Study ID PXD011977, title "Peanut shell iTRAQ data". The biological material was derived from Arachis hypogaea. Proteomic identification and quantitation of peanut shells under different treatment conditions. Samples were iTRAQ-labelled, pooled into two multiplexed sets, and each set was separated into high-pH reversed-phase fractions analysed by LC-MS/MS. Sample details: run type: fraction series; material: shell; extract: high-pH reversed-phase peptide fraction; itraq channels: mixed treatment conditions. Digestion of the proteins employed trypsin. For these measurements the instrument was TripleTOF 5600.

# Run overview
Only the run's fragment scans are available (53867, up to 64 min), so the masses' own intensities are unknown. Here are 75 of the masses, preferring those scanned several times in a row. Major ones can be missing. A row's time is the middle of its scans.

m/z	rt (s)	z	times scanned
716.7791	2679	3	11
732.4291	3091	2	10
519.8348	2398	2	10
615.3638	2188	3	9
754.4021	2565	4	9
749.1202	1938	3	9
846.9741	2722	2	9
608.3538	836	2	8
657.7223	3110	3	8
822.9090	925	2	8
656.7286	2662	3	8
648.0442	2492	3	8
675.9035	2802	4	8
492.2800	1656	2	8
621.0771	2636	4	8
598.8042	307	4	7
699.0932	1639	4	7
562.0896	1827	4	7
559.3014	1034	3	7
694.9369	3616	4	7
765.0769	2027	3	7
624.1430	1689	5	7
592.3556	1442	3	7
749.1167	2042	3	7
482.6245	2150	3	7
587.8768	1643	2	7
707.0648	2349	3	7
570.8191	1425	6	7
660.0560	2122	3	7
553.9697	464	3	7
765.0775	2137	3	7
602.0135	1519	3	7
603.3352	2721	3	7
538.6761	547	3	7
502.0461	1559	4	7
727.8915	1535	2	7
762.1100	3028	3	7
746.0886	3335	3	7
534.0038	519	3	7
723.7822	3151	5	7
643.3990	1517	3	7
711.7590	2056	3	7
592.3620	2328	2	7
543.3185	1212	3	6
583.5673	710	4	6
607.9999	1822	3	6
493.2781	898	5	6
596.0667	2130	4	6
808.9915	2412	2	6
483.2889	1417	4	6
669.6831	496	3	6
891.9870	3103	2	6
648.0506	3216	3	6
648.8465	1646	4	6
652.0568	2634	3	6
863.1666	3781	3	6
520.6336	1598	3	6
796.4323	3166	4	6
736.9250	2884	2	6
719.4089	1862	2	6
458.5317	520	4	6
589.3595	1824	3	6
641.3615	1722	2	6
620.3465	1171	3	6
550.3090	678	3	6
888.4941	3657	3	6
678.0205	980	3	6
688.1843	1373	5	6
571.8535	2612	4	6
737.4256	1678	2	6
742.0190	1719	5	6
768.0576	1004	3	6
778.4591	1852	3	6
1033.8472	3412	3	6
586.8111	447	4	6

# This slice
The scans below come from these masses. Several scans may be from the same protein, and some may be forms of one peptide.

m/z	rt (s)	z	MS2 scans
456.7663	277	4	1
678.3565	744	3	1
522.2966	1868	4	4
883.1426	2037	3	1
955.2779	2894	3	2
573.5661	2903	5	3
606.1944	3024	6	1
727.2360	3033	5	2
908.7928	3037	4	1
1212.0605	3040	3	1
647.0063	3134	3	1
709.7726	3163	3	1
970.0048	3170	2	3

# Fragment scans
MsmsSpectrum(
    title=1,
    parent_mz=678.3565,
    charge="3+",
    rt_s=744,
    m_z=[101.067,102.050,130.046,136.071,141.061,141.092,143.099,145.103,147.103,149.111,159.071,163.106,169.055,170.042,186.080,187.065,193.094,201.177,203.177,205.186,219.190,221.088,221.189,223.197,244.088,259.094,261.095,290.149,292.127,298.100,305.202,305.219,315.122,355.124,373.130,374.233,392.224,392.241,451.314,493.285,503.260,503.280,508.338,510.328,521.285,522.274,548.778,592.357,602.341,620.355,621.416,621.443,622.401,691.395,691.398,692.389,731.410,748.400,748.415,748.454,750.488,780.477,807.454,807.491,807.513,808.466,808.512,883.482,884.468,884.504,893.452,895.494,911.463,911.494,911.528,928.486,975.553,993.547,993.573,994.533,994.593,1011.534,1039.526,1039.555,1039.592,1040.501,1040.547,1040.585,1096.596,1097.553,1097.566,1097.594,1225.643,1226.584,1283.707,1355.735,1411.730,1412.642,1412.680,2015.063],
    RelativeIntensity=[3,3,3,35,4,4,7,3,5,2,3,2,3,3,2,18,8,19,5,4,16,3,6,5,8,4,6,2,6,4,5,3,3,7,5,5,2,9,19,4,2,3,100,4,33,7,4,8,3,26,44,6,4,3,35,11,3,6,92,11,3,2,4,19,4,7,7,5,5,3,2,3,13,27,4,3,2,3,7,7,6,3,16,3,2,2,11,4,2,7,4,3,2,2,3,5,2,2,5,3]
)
Marked peaks: 451.314 y1 | 508.338 y2 | 621.416 y3 | 807.491 y5 | 993.547 y7 | 392.241 b1 | 521.285 b2 | 620.355 b3 | 691.395 b4 | 748.415 b5 | 911.463 b6 | 1040.501 b7 | 1097.553 b8 | 1226.584 b9 | 1412.642 b11 | 975.553 y7-H2O | 503.280 b2-H2O | 602.341 b3-H2O | 893.452 b6-H2O | 493.285 a2 | 592.357 a3 | 883.482 a6 | 292.127 AGY internal
Candidates, best first:
- [+304.2054]-SEVAGYQ[+0.9840]GEGELGK[+304.2054] (toss-up, 40%)
- [+304.2054]-SEVAGYQGEGELGK[+304.2054] picked at isotope +1 (long shot, 30%)
The 1 Da shift has two readings: isotope or deamidation.
Protein: Malate dehydrogenase (Ahy_B03g066347, A0A445A3S6), if the peptide is right

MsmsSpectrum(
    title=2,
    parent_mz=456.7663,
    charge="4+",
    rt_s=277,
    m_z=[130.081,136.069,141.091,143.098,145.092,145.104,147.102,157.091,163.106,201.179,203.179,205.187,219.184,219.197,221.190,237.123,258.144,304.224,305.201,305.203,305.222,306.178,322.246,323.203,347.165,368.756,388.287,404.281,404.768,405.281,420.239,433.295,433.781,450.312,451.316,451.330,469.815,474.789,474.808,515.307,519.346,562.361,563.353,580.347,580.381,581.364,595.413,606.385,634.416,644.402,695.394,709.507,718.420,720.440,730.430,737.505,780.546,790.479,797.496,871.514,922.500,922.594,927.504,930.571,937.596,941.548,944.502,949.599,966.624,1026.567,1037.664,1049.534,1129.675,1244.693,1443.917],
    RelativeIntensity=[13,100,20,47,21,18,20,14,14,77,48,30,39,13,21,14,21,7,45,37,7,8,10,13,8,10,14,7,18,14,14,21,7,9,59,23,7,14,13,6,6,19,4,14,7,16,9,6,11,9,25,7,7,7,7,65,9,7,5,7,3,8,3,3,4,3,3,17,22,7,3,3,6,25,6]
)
Marked peaks: 451.316 y1 | 695.394 y3 | 737.505 b1 | 433.295 b3^2 | 966.624 b4 | 1129.675 b5 | 1244.693 b6 | 562.361 y2-H2O | 949.599 b4-NH3 | 474.808 b4-H2O^2 | 709.507 a1 | 780.546 a2
Candidates, best first:
- [+304.2054]-K[+304.2054]AGTYDEK[+304.2054] (very likely, 95%)
Protein: Malate dehydrogenase (Ahy_B03g066347, A0A445A3S6)

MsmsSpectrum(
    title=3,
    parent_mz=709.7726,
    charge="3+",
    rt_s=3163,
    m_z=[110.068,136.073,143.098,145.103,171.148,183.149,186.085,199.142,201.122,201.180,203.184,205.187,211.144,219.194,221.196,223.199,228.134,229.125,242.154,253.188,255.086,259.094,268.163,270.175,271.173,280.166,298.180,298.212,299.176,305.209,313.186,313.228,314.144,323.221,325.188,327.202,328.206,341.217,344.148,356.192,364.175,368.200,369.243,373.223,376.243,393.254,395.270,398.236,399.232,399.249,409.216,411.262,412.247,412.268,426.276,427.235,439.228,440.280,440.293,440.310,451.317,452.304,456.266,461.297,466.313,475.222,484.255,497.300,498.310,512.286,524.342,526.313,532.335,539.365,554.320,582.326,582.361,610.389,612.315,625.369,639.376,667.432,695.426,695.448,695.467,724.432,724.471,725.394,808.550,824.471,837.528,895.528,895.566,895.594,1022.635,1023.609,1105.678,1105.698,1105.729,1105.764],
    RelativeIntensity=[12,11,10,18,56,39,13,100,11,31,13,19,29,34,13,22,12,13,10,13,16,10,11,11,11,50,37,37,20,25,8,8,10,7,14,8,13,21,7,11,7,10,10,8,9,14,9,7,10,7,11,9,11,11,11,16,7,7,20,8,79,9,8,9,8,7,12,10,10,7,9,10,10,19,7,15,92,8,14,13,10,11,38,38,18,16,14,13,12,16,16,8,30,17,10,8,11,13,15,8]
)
Marked peaks: 451.317 y1 | 582.361 y2 | 695.448 y3 | 895.566 y5 | 1105.698 y7 | 199.142 b2 | 298.212 b3 | 539.365 b6 | 610.389 b7 | 724.432 b9 | 837.528 b10 | 171.148 a2 | 228.134 GGI internal | 313.186 LGAA internal | 341.217 VLGA internal | 356.192 GIGQ internal | 411.262 PLSL internal | 524.342 PLSLL internal
Candidates, best first:
- VVVLGAAGGIGQPLSLLMK[+304.2054] (near certain, 99%)
Protein: Malate dehydrogenase (Ahy_B03g066347, A0A445A3S6)

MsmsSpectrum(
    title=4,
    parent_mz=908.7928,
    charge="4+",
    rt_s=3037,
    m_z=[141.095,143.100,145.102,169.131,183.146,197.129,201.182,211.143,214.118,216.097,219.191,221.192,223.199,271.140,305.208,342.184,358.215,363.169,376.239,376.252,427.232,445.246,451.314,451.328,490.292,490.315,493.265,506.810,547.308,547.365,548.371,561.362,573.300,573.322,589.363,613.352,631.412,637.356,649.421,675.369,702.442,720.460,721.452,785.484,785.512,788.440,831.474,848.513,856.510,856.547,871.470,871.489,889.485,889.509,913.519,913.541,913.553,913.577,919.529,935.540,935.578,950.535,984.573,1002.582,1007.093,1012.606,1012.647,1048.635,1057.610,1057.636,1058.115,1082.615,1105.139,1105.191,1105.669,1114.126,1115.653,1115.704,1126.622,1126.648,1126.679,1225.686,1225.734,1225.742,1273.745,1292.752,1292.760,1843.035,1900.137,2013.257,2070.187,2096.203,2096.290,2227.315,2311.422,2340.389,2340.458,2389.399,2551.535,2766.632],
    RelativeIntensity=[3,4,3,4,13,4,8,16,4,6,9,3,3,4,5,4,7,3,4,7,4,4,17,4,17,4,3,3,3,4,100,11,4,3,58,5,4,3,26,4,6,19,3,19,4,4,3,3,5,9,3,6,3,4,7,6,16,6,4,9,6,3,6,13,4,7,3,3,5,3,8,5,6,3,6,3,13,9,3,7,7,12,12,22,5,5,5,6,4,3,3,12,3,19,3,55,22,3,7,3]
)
Marked peaks: 451.314 y1 | 548.371 y2 | 649.421 y3 | 720.460 y4 | 848.513 y5 | 935.540 y6 | 1082.615 y7 | 1292.752 y9 | 376.252 b1 | 490.292 b2 | 589.363 b3 | 785.484 b5 | 856.510 b6 | 913.541 b7 | 1012.606 b8 | 1126.648 b9 | 1225.734 b10 | 1843.035 b17 | 950.535 b18^2 | 1007.093 b19^2 | 1057.610 b20^2 | 2227.315 b21 | 1114.126 b21^2 | 2340.389 b22 | 631.412 y3-H2O | 702.442 y4-H2O | 831.474 y5-NH3 | 2389.399 y21-H2O | 913.519 b17-NH3^2 | 2096.203 b20-H2O | 1105.139 b21-H2O^2 | 2766.632 b26-H2O | 561.362 a3 | 197.129 VP internal | 211.143 LP internal | 214.118 NV internal | 216.097 SQ internal | 271.140 GVN internal | 358.215 PLF internal | 363.169 FSQ internal | 445.246 PLFS internal | 573.300 PLFSQ internal | 1058.115 b20^2 iso1
Candidates, best first:
- [+304.2054]-ANVPVAGVNVPVVGGHAGITILPLFSQATPK[+304.2054] (near certain, 99%)
Protein: a variant or close relative of Malate dehydrogenase (Ahy_B03g066347, A0A445A3S6)

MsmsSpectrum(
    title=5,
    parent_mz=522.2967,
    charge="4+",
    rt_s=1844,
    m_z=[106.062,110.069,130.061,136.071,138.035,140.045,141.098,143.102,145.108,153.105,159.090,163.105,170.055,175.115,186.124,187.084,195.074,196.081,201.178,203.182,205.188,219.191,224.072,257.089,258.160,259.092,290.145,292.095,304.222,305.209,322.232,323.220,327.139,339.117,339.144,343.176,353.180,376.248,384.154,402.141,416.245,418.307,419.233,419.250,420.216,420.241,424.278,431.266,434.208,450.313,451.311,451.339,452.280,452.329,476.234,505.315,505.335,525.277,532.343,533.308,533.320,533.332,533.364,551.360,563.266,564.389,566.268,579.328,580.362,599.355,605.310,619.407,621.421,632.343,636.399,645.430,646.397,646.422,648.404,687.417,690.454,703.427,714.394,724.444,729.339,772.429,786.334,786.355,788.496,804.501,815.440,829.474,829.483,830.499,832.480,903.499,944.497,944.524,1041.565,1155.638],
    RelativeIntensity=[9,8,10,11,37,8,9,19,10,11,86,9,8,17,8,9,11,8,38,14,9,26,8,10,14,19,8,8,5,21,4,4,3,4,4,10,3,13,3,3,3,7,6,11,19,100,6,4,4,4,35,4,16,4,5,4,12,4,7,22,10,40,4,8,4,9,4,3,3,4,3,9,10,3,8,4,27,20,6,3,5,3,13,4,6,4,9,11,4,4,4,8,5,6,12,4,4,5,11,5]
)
Marked peaks: none
Candidates, best first: not identified

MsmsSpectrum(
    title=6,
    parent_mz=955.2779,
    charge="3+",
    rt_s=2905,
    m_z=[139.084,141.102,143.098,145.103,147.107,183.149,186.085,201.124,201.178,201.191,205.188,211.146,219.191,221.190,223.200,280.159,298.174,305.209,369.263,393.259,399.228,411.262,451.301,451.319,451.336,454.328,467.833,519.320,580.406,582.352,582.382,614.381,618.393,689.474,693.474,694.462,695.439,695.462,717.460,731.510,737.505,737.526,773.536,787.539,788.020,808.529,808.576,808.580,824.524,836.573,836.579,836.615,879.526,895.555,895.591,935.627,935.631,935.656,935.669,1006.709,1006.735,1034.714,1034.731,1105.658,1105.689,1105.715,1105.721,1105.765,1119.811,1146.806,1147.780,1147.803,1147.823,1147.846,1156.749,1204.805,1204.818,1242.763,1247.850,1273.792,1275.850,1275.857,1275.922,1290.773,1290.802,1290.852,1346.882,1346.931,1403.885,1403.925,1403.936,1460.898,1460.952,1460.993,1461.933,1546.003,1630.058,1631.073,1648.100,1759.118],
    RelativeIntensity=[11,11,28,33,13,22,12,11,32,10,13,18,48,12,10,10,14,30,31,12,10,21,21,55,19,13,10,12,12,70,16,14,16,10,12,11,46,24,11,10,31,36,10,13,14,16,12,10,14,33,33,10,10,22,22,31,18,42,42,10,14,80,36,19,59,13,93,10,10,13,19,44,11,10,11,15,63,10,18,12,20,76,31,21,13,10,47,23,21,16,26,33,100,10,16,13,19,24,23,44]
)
Against scan 3, this peptide measures about 736.52 Da heavier. Recurring here: that scan's y1, y2, y3, y5 and y7. Shifted by that mass: that scan's b2 to 935.656 (b3 here), b3 to 1034.714 (b4 here), b6 to 1275.857 (b7 here), b7 to 1346.882 (b8 here), b9 to 1460.952 (b10 here).
Marked peaks: 451.319 y1 | 582.352 y2 | 695.439 y3 | 808.529 y4 | 895.555 y5 | 1105.689 y7 | 1290.773 y9 | 1403.885 y10 | 1460.898 y11 | 737.505 b1 | 369.263 b1^2 | 836.579 b2 | 935.656 b3 | 1034.714 b4 | 1147.803 b5 | 1204.818 b6 | 1275.857 b7 | 1346.882 b8 | 1403.925 b9 | 1460.952 b10 | 1631.073 b12 | 1759.118 b13 | 808.580 a2 | 1119.811 a5 | 183.149 PL-CO internal | 186.085 GQ internal | 201.124 LS internal | 211.146 PL internal | 298.174 PLS internal | 411.262 PLSL internal
Candidates, best first:
- [+304.2054]-K[+304.2054]VVVLGAAGGIGQPLSLLMK[+304.2054] (near certain, 99%)
Protein: Malate dehydrogenase (Ahy_B03g066347, A0A445A3S6)

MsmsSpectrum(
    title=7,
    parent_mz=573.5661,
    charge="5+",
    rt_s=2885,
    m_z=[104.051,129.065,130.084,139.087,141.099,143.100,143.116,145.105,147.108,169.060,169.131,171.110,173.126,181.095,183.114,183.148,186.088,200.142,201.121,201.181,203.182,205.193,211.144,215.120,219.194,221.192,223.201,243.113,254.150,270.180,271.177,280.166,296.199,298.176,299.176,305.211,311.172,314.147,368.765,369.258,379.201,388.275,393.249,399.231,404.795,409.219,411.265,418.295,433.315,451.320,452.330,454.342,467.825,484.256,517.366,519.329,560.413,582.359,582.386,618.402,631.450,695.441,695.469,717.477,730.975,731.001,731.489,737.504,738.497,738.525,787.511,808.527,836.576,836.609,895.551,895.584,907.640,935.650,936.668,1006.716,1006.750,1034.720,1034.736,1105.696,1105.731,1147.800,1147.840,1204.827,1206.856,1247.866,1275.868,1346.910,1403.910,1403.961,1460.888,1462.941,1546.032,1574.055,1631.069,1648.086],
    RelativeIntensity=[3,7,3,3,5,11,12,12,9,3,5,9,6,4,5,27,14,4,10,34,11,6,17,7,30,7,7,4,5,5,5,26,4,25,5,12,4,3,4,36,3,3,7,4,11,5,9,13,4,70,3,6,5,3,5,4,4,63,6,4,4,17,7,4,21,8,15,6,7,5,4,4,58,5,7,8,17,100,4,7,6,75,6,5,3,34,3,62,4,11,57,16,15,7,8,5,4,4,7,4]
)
The same neutral mass as scan 6, at another charge and at about the same time. Shared peaks include scan 6's b12, y1, y2, y3, y4, y5, y7 and y11.
Marked peaks: 451.320 y1 | 582.359 y2 | 695.441 y3 | 808.527 y4 | 895.551 y5 | 1105.696 y7 | 1460.888 y11 | 737.504 b1 | 369.258 b1^2 | 836.576 b2 | 935.650 b3 | 1034.720 b4 | 1147.800 b5 | 1204.827 b6 | 1275.868 b7 | 1346.910 b8 | 1403.910 b9 | 730.975 b10^2 | 1574.055 b11 | 787.511 b11^2 | 1631.069 b12 | 907.640 a3 | 1247.866 a7 | 1546.032 a11 | 129.065 GA internal | 183.148 PL-CO internal | 186.088 GQ internal | 211.144 PL internal | 270.180 VLG internal | 280.166 PLS-H2O internal | 298.176 PLS internal | 104.051 immonium M | 305.211 tag ion
Candidates, best first:
- [+304.2054]-K[+304.2054]VVVLGAAGGIGQPLSLLMK[+304.2054] (near certain, 99%)
Protein: Malate dehydrogenase (Ahy_B03g066347, A0A445A3S6)

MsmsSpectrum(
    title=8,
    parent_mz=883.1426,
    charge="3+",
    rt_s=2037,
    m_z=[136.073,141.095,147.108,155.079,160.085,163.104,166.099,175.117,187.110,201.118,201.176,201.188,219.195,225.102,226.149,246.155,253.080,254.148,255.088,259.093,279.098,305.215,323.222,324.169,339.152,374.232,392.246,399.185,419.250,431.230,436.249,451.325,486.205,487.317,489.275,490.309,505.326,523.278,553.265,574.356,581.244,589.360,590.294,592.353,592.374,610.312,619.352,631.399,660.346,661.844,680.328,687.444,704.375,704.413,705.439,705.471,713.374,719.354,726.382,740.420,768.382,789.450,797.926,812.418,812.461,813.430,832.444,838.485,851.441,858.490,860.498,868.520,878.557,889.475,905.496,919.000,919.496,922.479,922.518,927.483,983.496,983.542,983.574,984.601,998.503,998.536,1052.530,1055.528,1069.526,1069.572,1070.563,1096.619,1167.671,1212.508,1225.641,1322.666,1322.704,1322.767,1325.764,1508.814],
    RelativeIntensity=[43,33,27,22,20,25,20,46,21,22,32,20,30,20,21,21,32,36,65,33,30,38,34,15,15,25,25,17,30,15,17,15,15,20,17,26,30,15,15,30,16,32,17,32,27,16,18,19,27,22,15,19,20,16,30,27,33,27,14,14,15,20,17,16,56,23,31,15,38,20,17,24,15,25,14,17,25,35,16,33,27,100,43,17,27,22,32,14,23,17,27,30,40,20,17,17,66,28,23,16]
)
Marked peaks: 175.117 y1 | 489.275 y4 | 713.374 y6 | 927.483 y8 | 998.503 y9 | 1069.526 y10 | 1225.641 y12 | 1322.666 y13 | 661.844 y13^2 | 392.246 b1 | 505.326 b2 | 592.353 b3 | 705.439 b4 | 868.520 b5 | 983.542 b6 | 1096.619 b7 | 1167.671 b8 | 1052.530 y10-NH3 | 487.317 b2-H2O | 574.356 b3-H2O | 687.444 b4-H2O | 254.148 PGV internal | 324.169 VSH internal | 305.215 tag ion
Candidates, best first:
- [+304.2054]-SLSLYDIAGTPGVAADVSHVNTR (near certain, 99%)
Protein: Malate dehydrogenase (Ahy_B03g066347, A0A445A3S6)

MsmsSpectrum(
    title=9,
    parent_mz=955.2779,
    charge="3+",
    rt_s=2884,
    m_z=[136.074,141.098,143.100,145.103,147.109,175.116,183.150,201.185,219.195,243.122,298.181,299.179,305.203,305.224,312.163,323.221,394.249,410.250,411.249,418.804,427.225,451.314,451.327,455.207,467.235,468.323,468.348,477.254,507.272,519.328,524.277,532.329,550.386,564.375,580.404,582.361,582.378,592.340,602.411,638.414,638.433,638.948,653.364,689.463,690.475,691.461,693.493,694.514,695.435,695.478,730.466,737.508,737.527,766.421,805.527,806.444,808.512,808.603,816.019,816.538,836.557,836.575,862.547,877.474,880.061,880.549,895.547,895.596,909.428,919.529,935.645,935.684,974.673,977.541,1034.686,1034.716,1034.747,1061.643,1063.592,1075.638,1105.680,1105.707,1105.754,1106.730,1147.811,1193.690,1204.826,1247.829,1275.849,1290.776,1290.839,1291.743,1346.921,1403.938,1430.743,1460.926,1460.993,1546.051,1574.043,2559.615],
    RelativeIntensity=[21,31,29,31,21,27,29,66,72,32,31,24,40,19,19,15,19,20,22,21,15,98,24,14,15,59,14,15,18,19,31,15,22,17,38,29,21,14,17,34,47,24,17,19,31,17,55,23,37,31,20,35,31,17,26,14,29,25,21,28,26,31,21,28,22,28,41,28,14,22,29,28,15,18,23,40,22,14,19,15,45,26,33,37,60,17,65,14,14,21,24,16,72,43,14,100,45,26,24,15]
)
The same precursor as scan 6 and at about the same time. Recurring here: scan 6's b10, y1, y2, y3, y4, y5, y7 and y9.
Marked peaks: 451.314 y1 | 582.361 y2 | 695.435 y3 | 808.512 y4 | 895.547 y5 | 1105.707 y7 | 1290.776 y9 | 737.508 b1 | 836.575 b2 | 935.645 b3 | 468.323 b3^2 | 1034.716 b4 | 1147.811 b5 | 1204.826 b6 | 1275.849 b7 | 638.433 b7^2 | 1346.921 b8 | 1403.938 b9 | 1460.926 b10 | 1574.043 b11 | 816.019 b12^2 | 880.061 b13^2 | 808.603 a2
Candidates, best first:
- [+304.2054]-K[+304.2054]VVVLGAAGGIGQPLSLLMK[+304.2054] (near certain, 99%)
Protein: Malate dehydrogenase (Ahy_B03g066347, A0A445A3S6)

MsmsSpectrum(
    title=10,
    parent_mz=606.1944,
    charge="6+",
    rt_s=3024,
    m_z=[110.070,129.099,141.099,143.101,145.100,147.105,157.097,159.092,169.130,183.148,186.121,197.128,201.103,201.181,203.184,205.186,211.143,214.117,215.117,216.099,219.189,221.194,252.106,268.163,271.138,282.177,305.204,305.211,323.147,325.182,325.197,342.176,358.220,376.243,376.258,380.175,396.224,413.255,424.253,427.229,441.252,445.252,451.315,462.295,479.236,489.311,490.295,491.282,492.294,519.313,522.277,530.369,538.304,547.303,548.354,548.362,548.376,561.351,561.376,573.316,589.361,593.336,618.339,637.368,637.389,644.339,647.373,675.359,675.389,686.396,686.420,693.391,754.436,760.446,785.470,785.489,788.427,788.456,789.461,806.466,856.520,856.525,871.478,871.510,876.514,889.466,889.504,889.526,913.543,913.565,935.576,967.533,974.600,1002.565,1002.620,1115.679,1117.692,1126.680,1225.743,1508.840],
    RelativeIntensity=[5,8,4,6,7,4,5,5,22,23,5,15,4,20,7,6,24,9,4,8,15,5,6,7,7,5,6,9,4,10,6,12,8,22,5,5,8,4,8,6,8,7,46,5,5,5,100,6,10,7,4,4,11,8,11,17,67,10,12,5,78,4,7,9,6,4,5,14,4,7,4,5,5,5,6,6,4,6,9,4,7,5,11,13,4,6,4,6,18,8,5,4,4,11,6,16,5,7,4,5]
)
The same neutral mass as scan 4, at another charge and at about the same time. Shared peaks include scan 4's b2, b3, b5, b6, b7, b10, y1 and y2.
Marked peaks: 451.315 y1 | 548.376 y2 | 376.243 b1 | 490.295 b2 | 589.361 b3 | 686.420 b4 | 785.489 b5 | 856.520 b6 | 913.543 b7 | 1225.743 b10 | 462.295 a2 | 561.376 a3 | 323.147 GGHA internal | 342.176 AGVN internal | 538.304 PVAGVN internal | 547.303 PVVGGH internal | 644.339 PLFSQA internal | 110.070 immonium H
Candidates, best first:
- [+304.2054]-ANVPVAGVNVPVVGGHAGITILPLFSQATPK[+304.2054] (very likely, 90%)
Protein: a variant or close relative of Malate dehydrogenase (Ahy_B03g066347, A0A445A3S6)

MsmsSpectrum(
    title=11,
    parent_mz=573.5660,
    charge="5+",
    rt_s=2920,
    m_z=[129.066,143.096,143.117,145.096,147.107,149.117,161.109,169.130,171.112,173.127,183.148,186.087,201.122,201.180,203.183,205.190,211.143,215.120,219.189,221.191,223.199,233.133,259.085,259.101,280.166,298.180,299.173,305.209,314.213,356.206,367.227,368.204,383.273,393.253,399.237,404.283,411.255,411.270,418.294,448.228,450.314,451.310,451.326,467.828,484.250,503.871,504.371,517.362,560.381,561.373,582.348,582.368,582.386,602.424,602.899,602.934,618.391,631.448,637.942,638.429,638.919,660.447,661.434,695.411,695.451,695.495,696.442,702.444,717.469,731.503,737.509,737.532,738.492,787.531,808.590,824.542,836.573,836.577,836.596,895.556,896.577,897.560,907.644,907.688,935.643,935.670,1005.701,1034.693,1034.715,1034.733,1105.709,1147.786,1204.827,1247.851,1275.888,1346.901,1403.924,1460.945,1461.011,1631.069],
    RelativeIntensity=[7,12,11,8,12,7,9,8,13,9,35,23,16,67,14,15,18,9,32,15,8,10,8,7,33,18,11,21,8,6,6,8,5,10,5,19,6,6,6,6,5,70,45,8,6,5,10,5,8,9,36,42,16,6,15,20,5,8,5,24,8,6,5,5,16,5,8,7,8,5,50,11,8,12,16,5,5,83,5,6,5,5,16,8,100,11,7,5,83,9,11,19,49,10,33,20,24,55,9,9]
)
Same precursor as scan 7. Recurring here: that scan's b8, b9, b12, y1, y2, y3, y5 and y7.
Marked peaks: 451.326 y1 | 582.368 y2 | 695.451 y3 | 895.556 y5 | 1105.709 y7 | 702.444 y10^2 | 737.509 b1 | 836.577 b2 | 935.643 b3 | 1034.715 b4 | 1147.786 b5 | 1204.827 b6 | 638.429 b7^2 | 1346.901 b8 | 1403.924 b9 | 1460.945 b10 | 787.531 b11^2 | 1631.069 b12 | 808.590 a2 | 907.644 a3 | 129.066 GA internal | 143.117 LG-CO internal | 171.112 LG internal | 183.148 PL-CO internal | 186.087 GQ internal | 211.143 PL internal | 299.173 IGQ internal
Candidates, best first:
- [+304.2054]-K[+304.2054]VVVLGAAGGIGQPLSLLMK[+304.2054] (near certain, 99%)
Protein: Malate dehydrogenase (Ahy_B03g066347, A0A445A3S6)

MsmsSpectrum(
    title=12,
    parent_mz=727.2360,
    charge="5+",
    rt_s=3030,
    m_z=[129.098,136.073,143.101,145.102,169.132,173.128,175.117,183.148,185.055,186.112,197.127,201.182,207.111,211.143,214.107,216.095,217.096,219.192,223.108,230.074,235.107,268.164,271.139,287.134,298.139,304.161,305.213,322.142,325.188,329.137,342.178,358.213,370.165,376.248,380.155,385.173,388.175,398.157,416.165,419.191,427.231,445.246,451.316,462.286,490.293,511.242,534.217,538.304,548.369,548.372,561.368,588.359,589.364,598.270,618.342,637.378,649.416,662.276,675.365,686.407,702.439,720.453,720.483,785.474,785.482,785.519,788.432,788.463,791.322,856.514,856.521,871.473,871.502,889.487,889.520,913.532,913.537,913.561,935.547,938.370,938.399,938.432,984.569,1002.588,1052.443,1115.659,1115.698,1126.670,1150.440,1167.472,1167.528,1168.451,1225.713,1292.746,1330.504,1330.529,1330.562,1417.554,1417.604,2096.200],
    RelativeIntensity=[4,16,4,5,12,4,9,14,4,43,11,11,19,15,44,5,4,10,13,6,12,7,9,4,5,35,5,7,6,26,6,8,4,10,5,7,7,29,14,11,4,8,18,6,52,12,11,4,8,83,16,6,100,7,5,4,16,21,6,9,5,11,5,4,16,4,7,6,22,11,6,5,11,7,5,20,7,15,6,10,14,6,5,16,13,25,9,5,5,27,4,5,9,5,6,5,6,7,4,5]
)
Same neutral mass as scan 4, in a different charge state and at about the same time. Recurring here: that scan's b9, b10, y1, y2, y3, y4, y6 and y9.
Marked peaks: 451.316 y1 | 548.372 y2 | 649.416 y3 | 720.453 y4 | 935.547 y6 | 1292.746 y9 | 376.248 b1 | 490.293 b2 | 589.364 b3 | 686.407 b4 | 785.482 b5 | 856.521 b6 | 913.537 b7 | 1126.670 b9 | 1225.713 b10 | 702.439 y4-H2O | 913.532 b17-NH3^2 | 2096.200 b20-H2O | 561.368 a3 | 268.164 PVA internal | 271.139 GVN internal | 287.134 SQA internal | 325.188 PVAG internal | 342.178 AGVN internal | 358.213 PLF internal | 445.246 PLFS internal | 305.213 tag ion
Candidates, best first:
- [+304.2054]-ANVPVAGVNVPVVGGHAGITILPLFSQATPK[+304.2054] (near certain, 99%)
Protein: a variant or close relative of Malate dehydrogenase (Ahy_B03g066347, A0A445A3S6)

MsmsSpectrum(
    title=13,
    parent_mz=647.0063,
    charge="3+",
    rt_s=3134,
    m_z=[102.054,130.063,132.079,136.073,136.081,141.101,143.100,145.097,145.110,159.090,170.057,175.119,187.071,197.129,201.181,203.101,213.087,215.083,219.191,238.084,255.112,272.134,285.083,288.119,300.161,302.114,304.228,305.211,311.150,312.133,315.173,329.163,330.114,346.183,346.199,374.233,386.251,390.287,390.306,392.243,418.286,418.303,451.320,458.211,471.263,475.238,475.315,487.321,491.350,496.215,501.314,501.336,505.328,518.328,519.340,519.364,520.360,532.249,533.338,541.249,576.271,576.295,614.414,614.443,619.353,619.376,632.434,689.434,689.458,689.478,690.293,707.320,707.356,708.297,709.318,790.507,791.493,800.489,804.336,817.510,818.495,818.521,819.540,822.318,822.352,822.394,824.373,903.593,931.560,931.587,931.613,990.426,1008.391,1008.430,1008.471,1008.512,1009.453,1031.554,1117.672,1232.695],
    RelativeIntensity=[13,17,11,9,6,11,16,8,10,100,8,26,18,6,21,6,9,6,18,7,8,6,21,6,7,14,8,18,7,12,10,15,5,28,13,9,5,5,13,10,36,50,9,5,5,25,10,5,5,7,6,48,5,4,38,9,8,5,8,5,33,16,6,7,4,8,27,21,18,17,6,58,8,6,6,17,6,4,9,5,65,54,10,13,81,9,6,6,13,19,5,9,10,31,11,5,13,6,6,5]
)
Marked peaks: 175.119 y1 | 346.183 y3 | 475.238 y4 | 576.271 y5 | 707.320 y6 | 822.352 y7 | 1008.430 y8 | 418.303 b1 | 519.340 b2 | 632.434 b3 | 689.458 b4 | 818.495 b5 | 931.587 b6 | 1117.672 b7 | 1232.695 b8 | 272.134 y2-NH3 | 329.163 y3-NH3 | 458.211 y4-NH3 | 690.293 y6-NH3 | 804.336 y7-H2O | 990.426 y8-H2O | 496.215 y8-NH3^2 | 501.336 b2-H2O | 614.414 b3-H2O | 800.489 b5-H2O | 390.306 a1 | 491.350 a2 | 790.507 a5 | 903.593 a6 | 187.071 GE internal | 302.114 WD internal | 159.090 immonium W
Candidates, best first:
- [+304.2054]-LTLGEIWDMTEGNR (near certain, 99%)
Protein: Peroxygenase (Ahy_B09g098228, A0A444XQT1)

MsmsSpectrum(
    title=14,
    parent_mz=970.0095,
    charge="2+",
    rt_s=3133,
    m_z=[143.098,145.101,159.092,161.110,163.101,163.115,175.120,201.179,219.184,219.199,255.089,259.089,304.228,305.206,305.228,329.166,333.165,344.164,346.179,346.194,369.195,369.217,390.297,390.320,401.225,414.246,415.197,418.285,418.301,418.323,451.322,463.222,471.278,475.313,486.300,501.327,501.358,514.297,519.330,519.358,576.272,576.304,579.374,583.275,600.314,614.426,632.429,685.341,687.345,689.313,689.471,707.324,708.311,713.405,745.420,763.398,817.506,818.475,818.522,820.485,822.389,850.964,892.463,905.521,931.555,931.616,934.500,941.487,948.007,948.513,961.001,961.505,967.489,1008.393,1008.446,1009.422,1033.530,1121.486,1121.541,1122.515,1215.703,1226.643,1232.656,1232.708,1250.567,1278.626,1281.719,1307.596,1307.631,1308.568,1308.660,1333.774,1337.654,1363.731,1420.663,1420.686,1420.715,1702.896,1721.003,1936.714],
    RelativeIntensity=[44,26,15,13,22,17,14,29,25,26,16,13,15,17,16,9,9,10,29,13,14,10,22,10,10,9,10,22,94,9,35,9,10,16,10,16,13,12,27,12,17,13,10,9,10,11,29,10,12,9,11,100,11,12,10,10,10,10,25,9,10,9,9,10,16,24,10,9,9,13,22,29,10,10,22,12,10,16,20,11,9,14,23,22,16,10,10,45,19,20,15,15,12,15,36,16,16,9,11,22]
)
The same neutral mass as scan 13, at another charge and at about the same time. Recurring here: that scan's b1, b3, y1, y3, y5 and y6.
Marked peaks: 175.120 y1 | 346.179 y3 | 576.272 y5 | 707.324 y6 | 1121.486 y9 | 1250.567 y10 | 1420.663 y12 | 418.301 b1 | 632.429 b3 | 1363.731 b9 | 689.313 y6-H2O | 501.327 b2-H2O | 614.426 b3-H2O | 390.297 a1 | 961.001 precursor-H2O^2 | 415.197 IWD internal | 159.092 immonium W | 961.505 precursor-H2O^2 iso1
Candidates, best first:
- [+304.2054]-LTLGEIWDMTEGNR (near certain, 99%)
Protein: Peroxygenase (Ahy_B09g098228, A0A444XQT1)

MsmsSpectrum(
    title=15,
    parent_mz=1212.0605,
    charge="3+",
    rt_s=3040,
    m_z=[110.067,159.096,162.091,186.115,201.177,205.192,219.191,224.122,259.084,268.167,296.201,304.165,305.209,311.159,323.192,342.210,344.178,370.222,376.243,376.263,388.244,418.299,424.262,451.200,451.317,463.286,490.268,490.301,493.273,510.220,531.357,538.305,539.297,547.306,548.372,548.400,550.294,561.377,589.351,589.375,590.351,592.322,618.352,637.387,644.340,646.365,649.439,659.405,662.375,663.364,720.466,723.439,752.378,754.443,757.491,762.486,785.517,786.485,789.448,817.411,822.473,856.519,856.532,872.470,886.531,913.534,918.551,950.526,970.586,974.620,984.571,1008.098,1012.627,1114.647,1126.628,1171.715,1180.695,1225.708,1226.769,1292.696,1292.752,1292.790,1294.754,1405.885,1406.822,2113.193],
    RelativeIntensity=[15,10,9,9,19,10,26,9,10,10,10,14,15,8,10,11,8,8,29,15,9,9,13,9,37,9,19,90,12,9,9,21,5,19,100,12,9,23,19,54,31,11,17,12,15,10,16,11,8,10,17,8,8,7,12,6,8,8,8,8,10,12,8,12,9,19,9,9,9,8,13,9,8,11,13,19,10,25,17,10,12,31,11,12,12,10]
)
Marked peaks: 451.317 y1 | 548.372 y2 | 720.466 y4 | 1292.752 y9 | 376.243 b1 | 490.301 b2 | 589.351 b3 | 856.519 b6 | 913.534 b7 | 1012.627 b8 | 1225.708 b10 | 950.526 b18^2 | 886.531 y14-H2O^2 | 561.377 a3 | 268.167 PVA internal | 644.340 PLFSQA internal | 590.351 b3 iso1
Candidates, best first:
- [+304.2054]-ANVPVAGVNVPVVGGHAGITILPLFSQATPK[+304.2054] picked at isotope +2 (very likely, 85%)
Protein: a variant or close relative of Malate dehydrogenase (Ahy_B03g066347, A0A445A3S6)

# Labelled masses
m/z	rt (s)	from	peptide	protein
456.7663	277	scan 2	[+304.2054]-K[+304.2054]AGTYDEK[+304.2054]	Malate dehydrogenase (A0A445A3S6)
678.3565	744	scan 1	[+304.2054]-SEVAGYQ[+0.9840]GEGELGK[+304.2054] (only a guess)	Malate dehydrogenase (A0A445A3S6), if the peptide is right
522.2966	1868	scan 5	no label	-
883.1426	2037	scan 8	[+304.2054]-SLSLYDIAGTPGVAADVSHVNTR	Malate dehydrogenase (A0A445A3S6)
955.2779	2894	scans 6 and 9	[+304.2054]-K[+304.2054]VVVLGAAGGIGQPLSLLMK[+304.2054]	Malate dehydrogenase (A0A445A3S6)
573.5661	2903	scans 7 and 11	[+304.2054]-K[+304.2054]VVVLGAAGGIGQPLSLLMK[+304.2054]	Malate dehydrogenase (A0A445A3S6)
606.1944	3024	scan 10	[+304.2054]-ANVPVAGVNVPVVGGHAGITILPLFSQATPK[+304.2054]	a variant or close relative of Malate dehydrogenase (A0A445A3S6)
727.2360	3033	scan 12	[+304.2054]-ANVPVAGVNVPVVGGHAGITILPLFSQATPK[+304.2054]	a variant or close relative of Malate dehydrogenase (A0A445A3S6)
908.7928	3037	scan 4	[+304.2054]-ANVPVAGVNVPVVGGHAGITILPLFSQATPK[+304.2054]	a variant or close relative of Malate dehydrogenase (A0A445A3S6)
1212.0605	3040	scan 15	[+304.2054]-ANVPVAGVNVPVVGGHAGITILPLFSQATPK[+304.2054] picked at isotope +2	a variant or close relative of Malate dehydrogenase (A0A445A3S6)
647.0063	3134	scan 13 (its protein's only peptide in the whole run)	[+304.2054]-LTLGEIWDMTEGNR	Peroxygenase (A0A444XQT1) (rests on one peptide)
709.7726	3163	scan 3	VVVLGAAGGIGQPLSLLMK[+304.2054]	Malate dehydrogenase (A0A445A3S6)
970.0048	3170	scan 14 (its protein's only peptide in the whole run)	[+304.2054]-LTLGEIWDMTEGNR	Peroxygenase (A0A444XQT1) (rests on one peptide)

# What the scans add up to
- Scans 2, 3, 4, 6, 7, 8, 9, 10, 11, 12 and 15: 5 peptides of Malate dehydrogenase (Ahy_B03g066347, A0A445A3S6) or of its close relatives. Scan 1 may belong here too.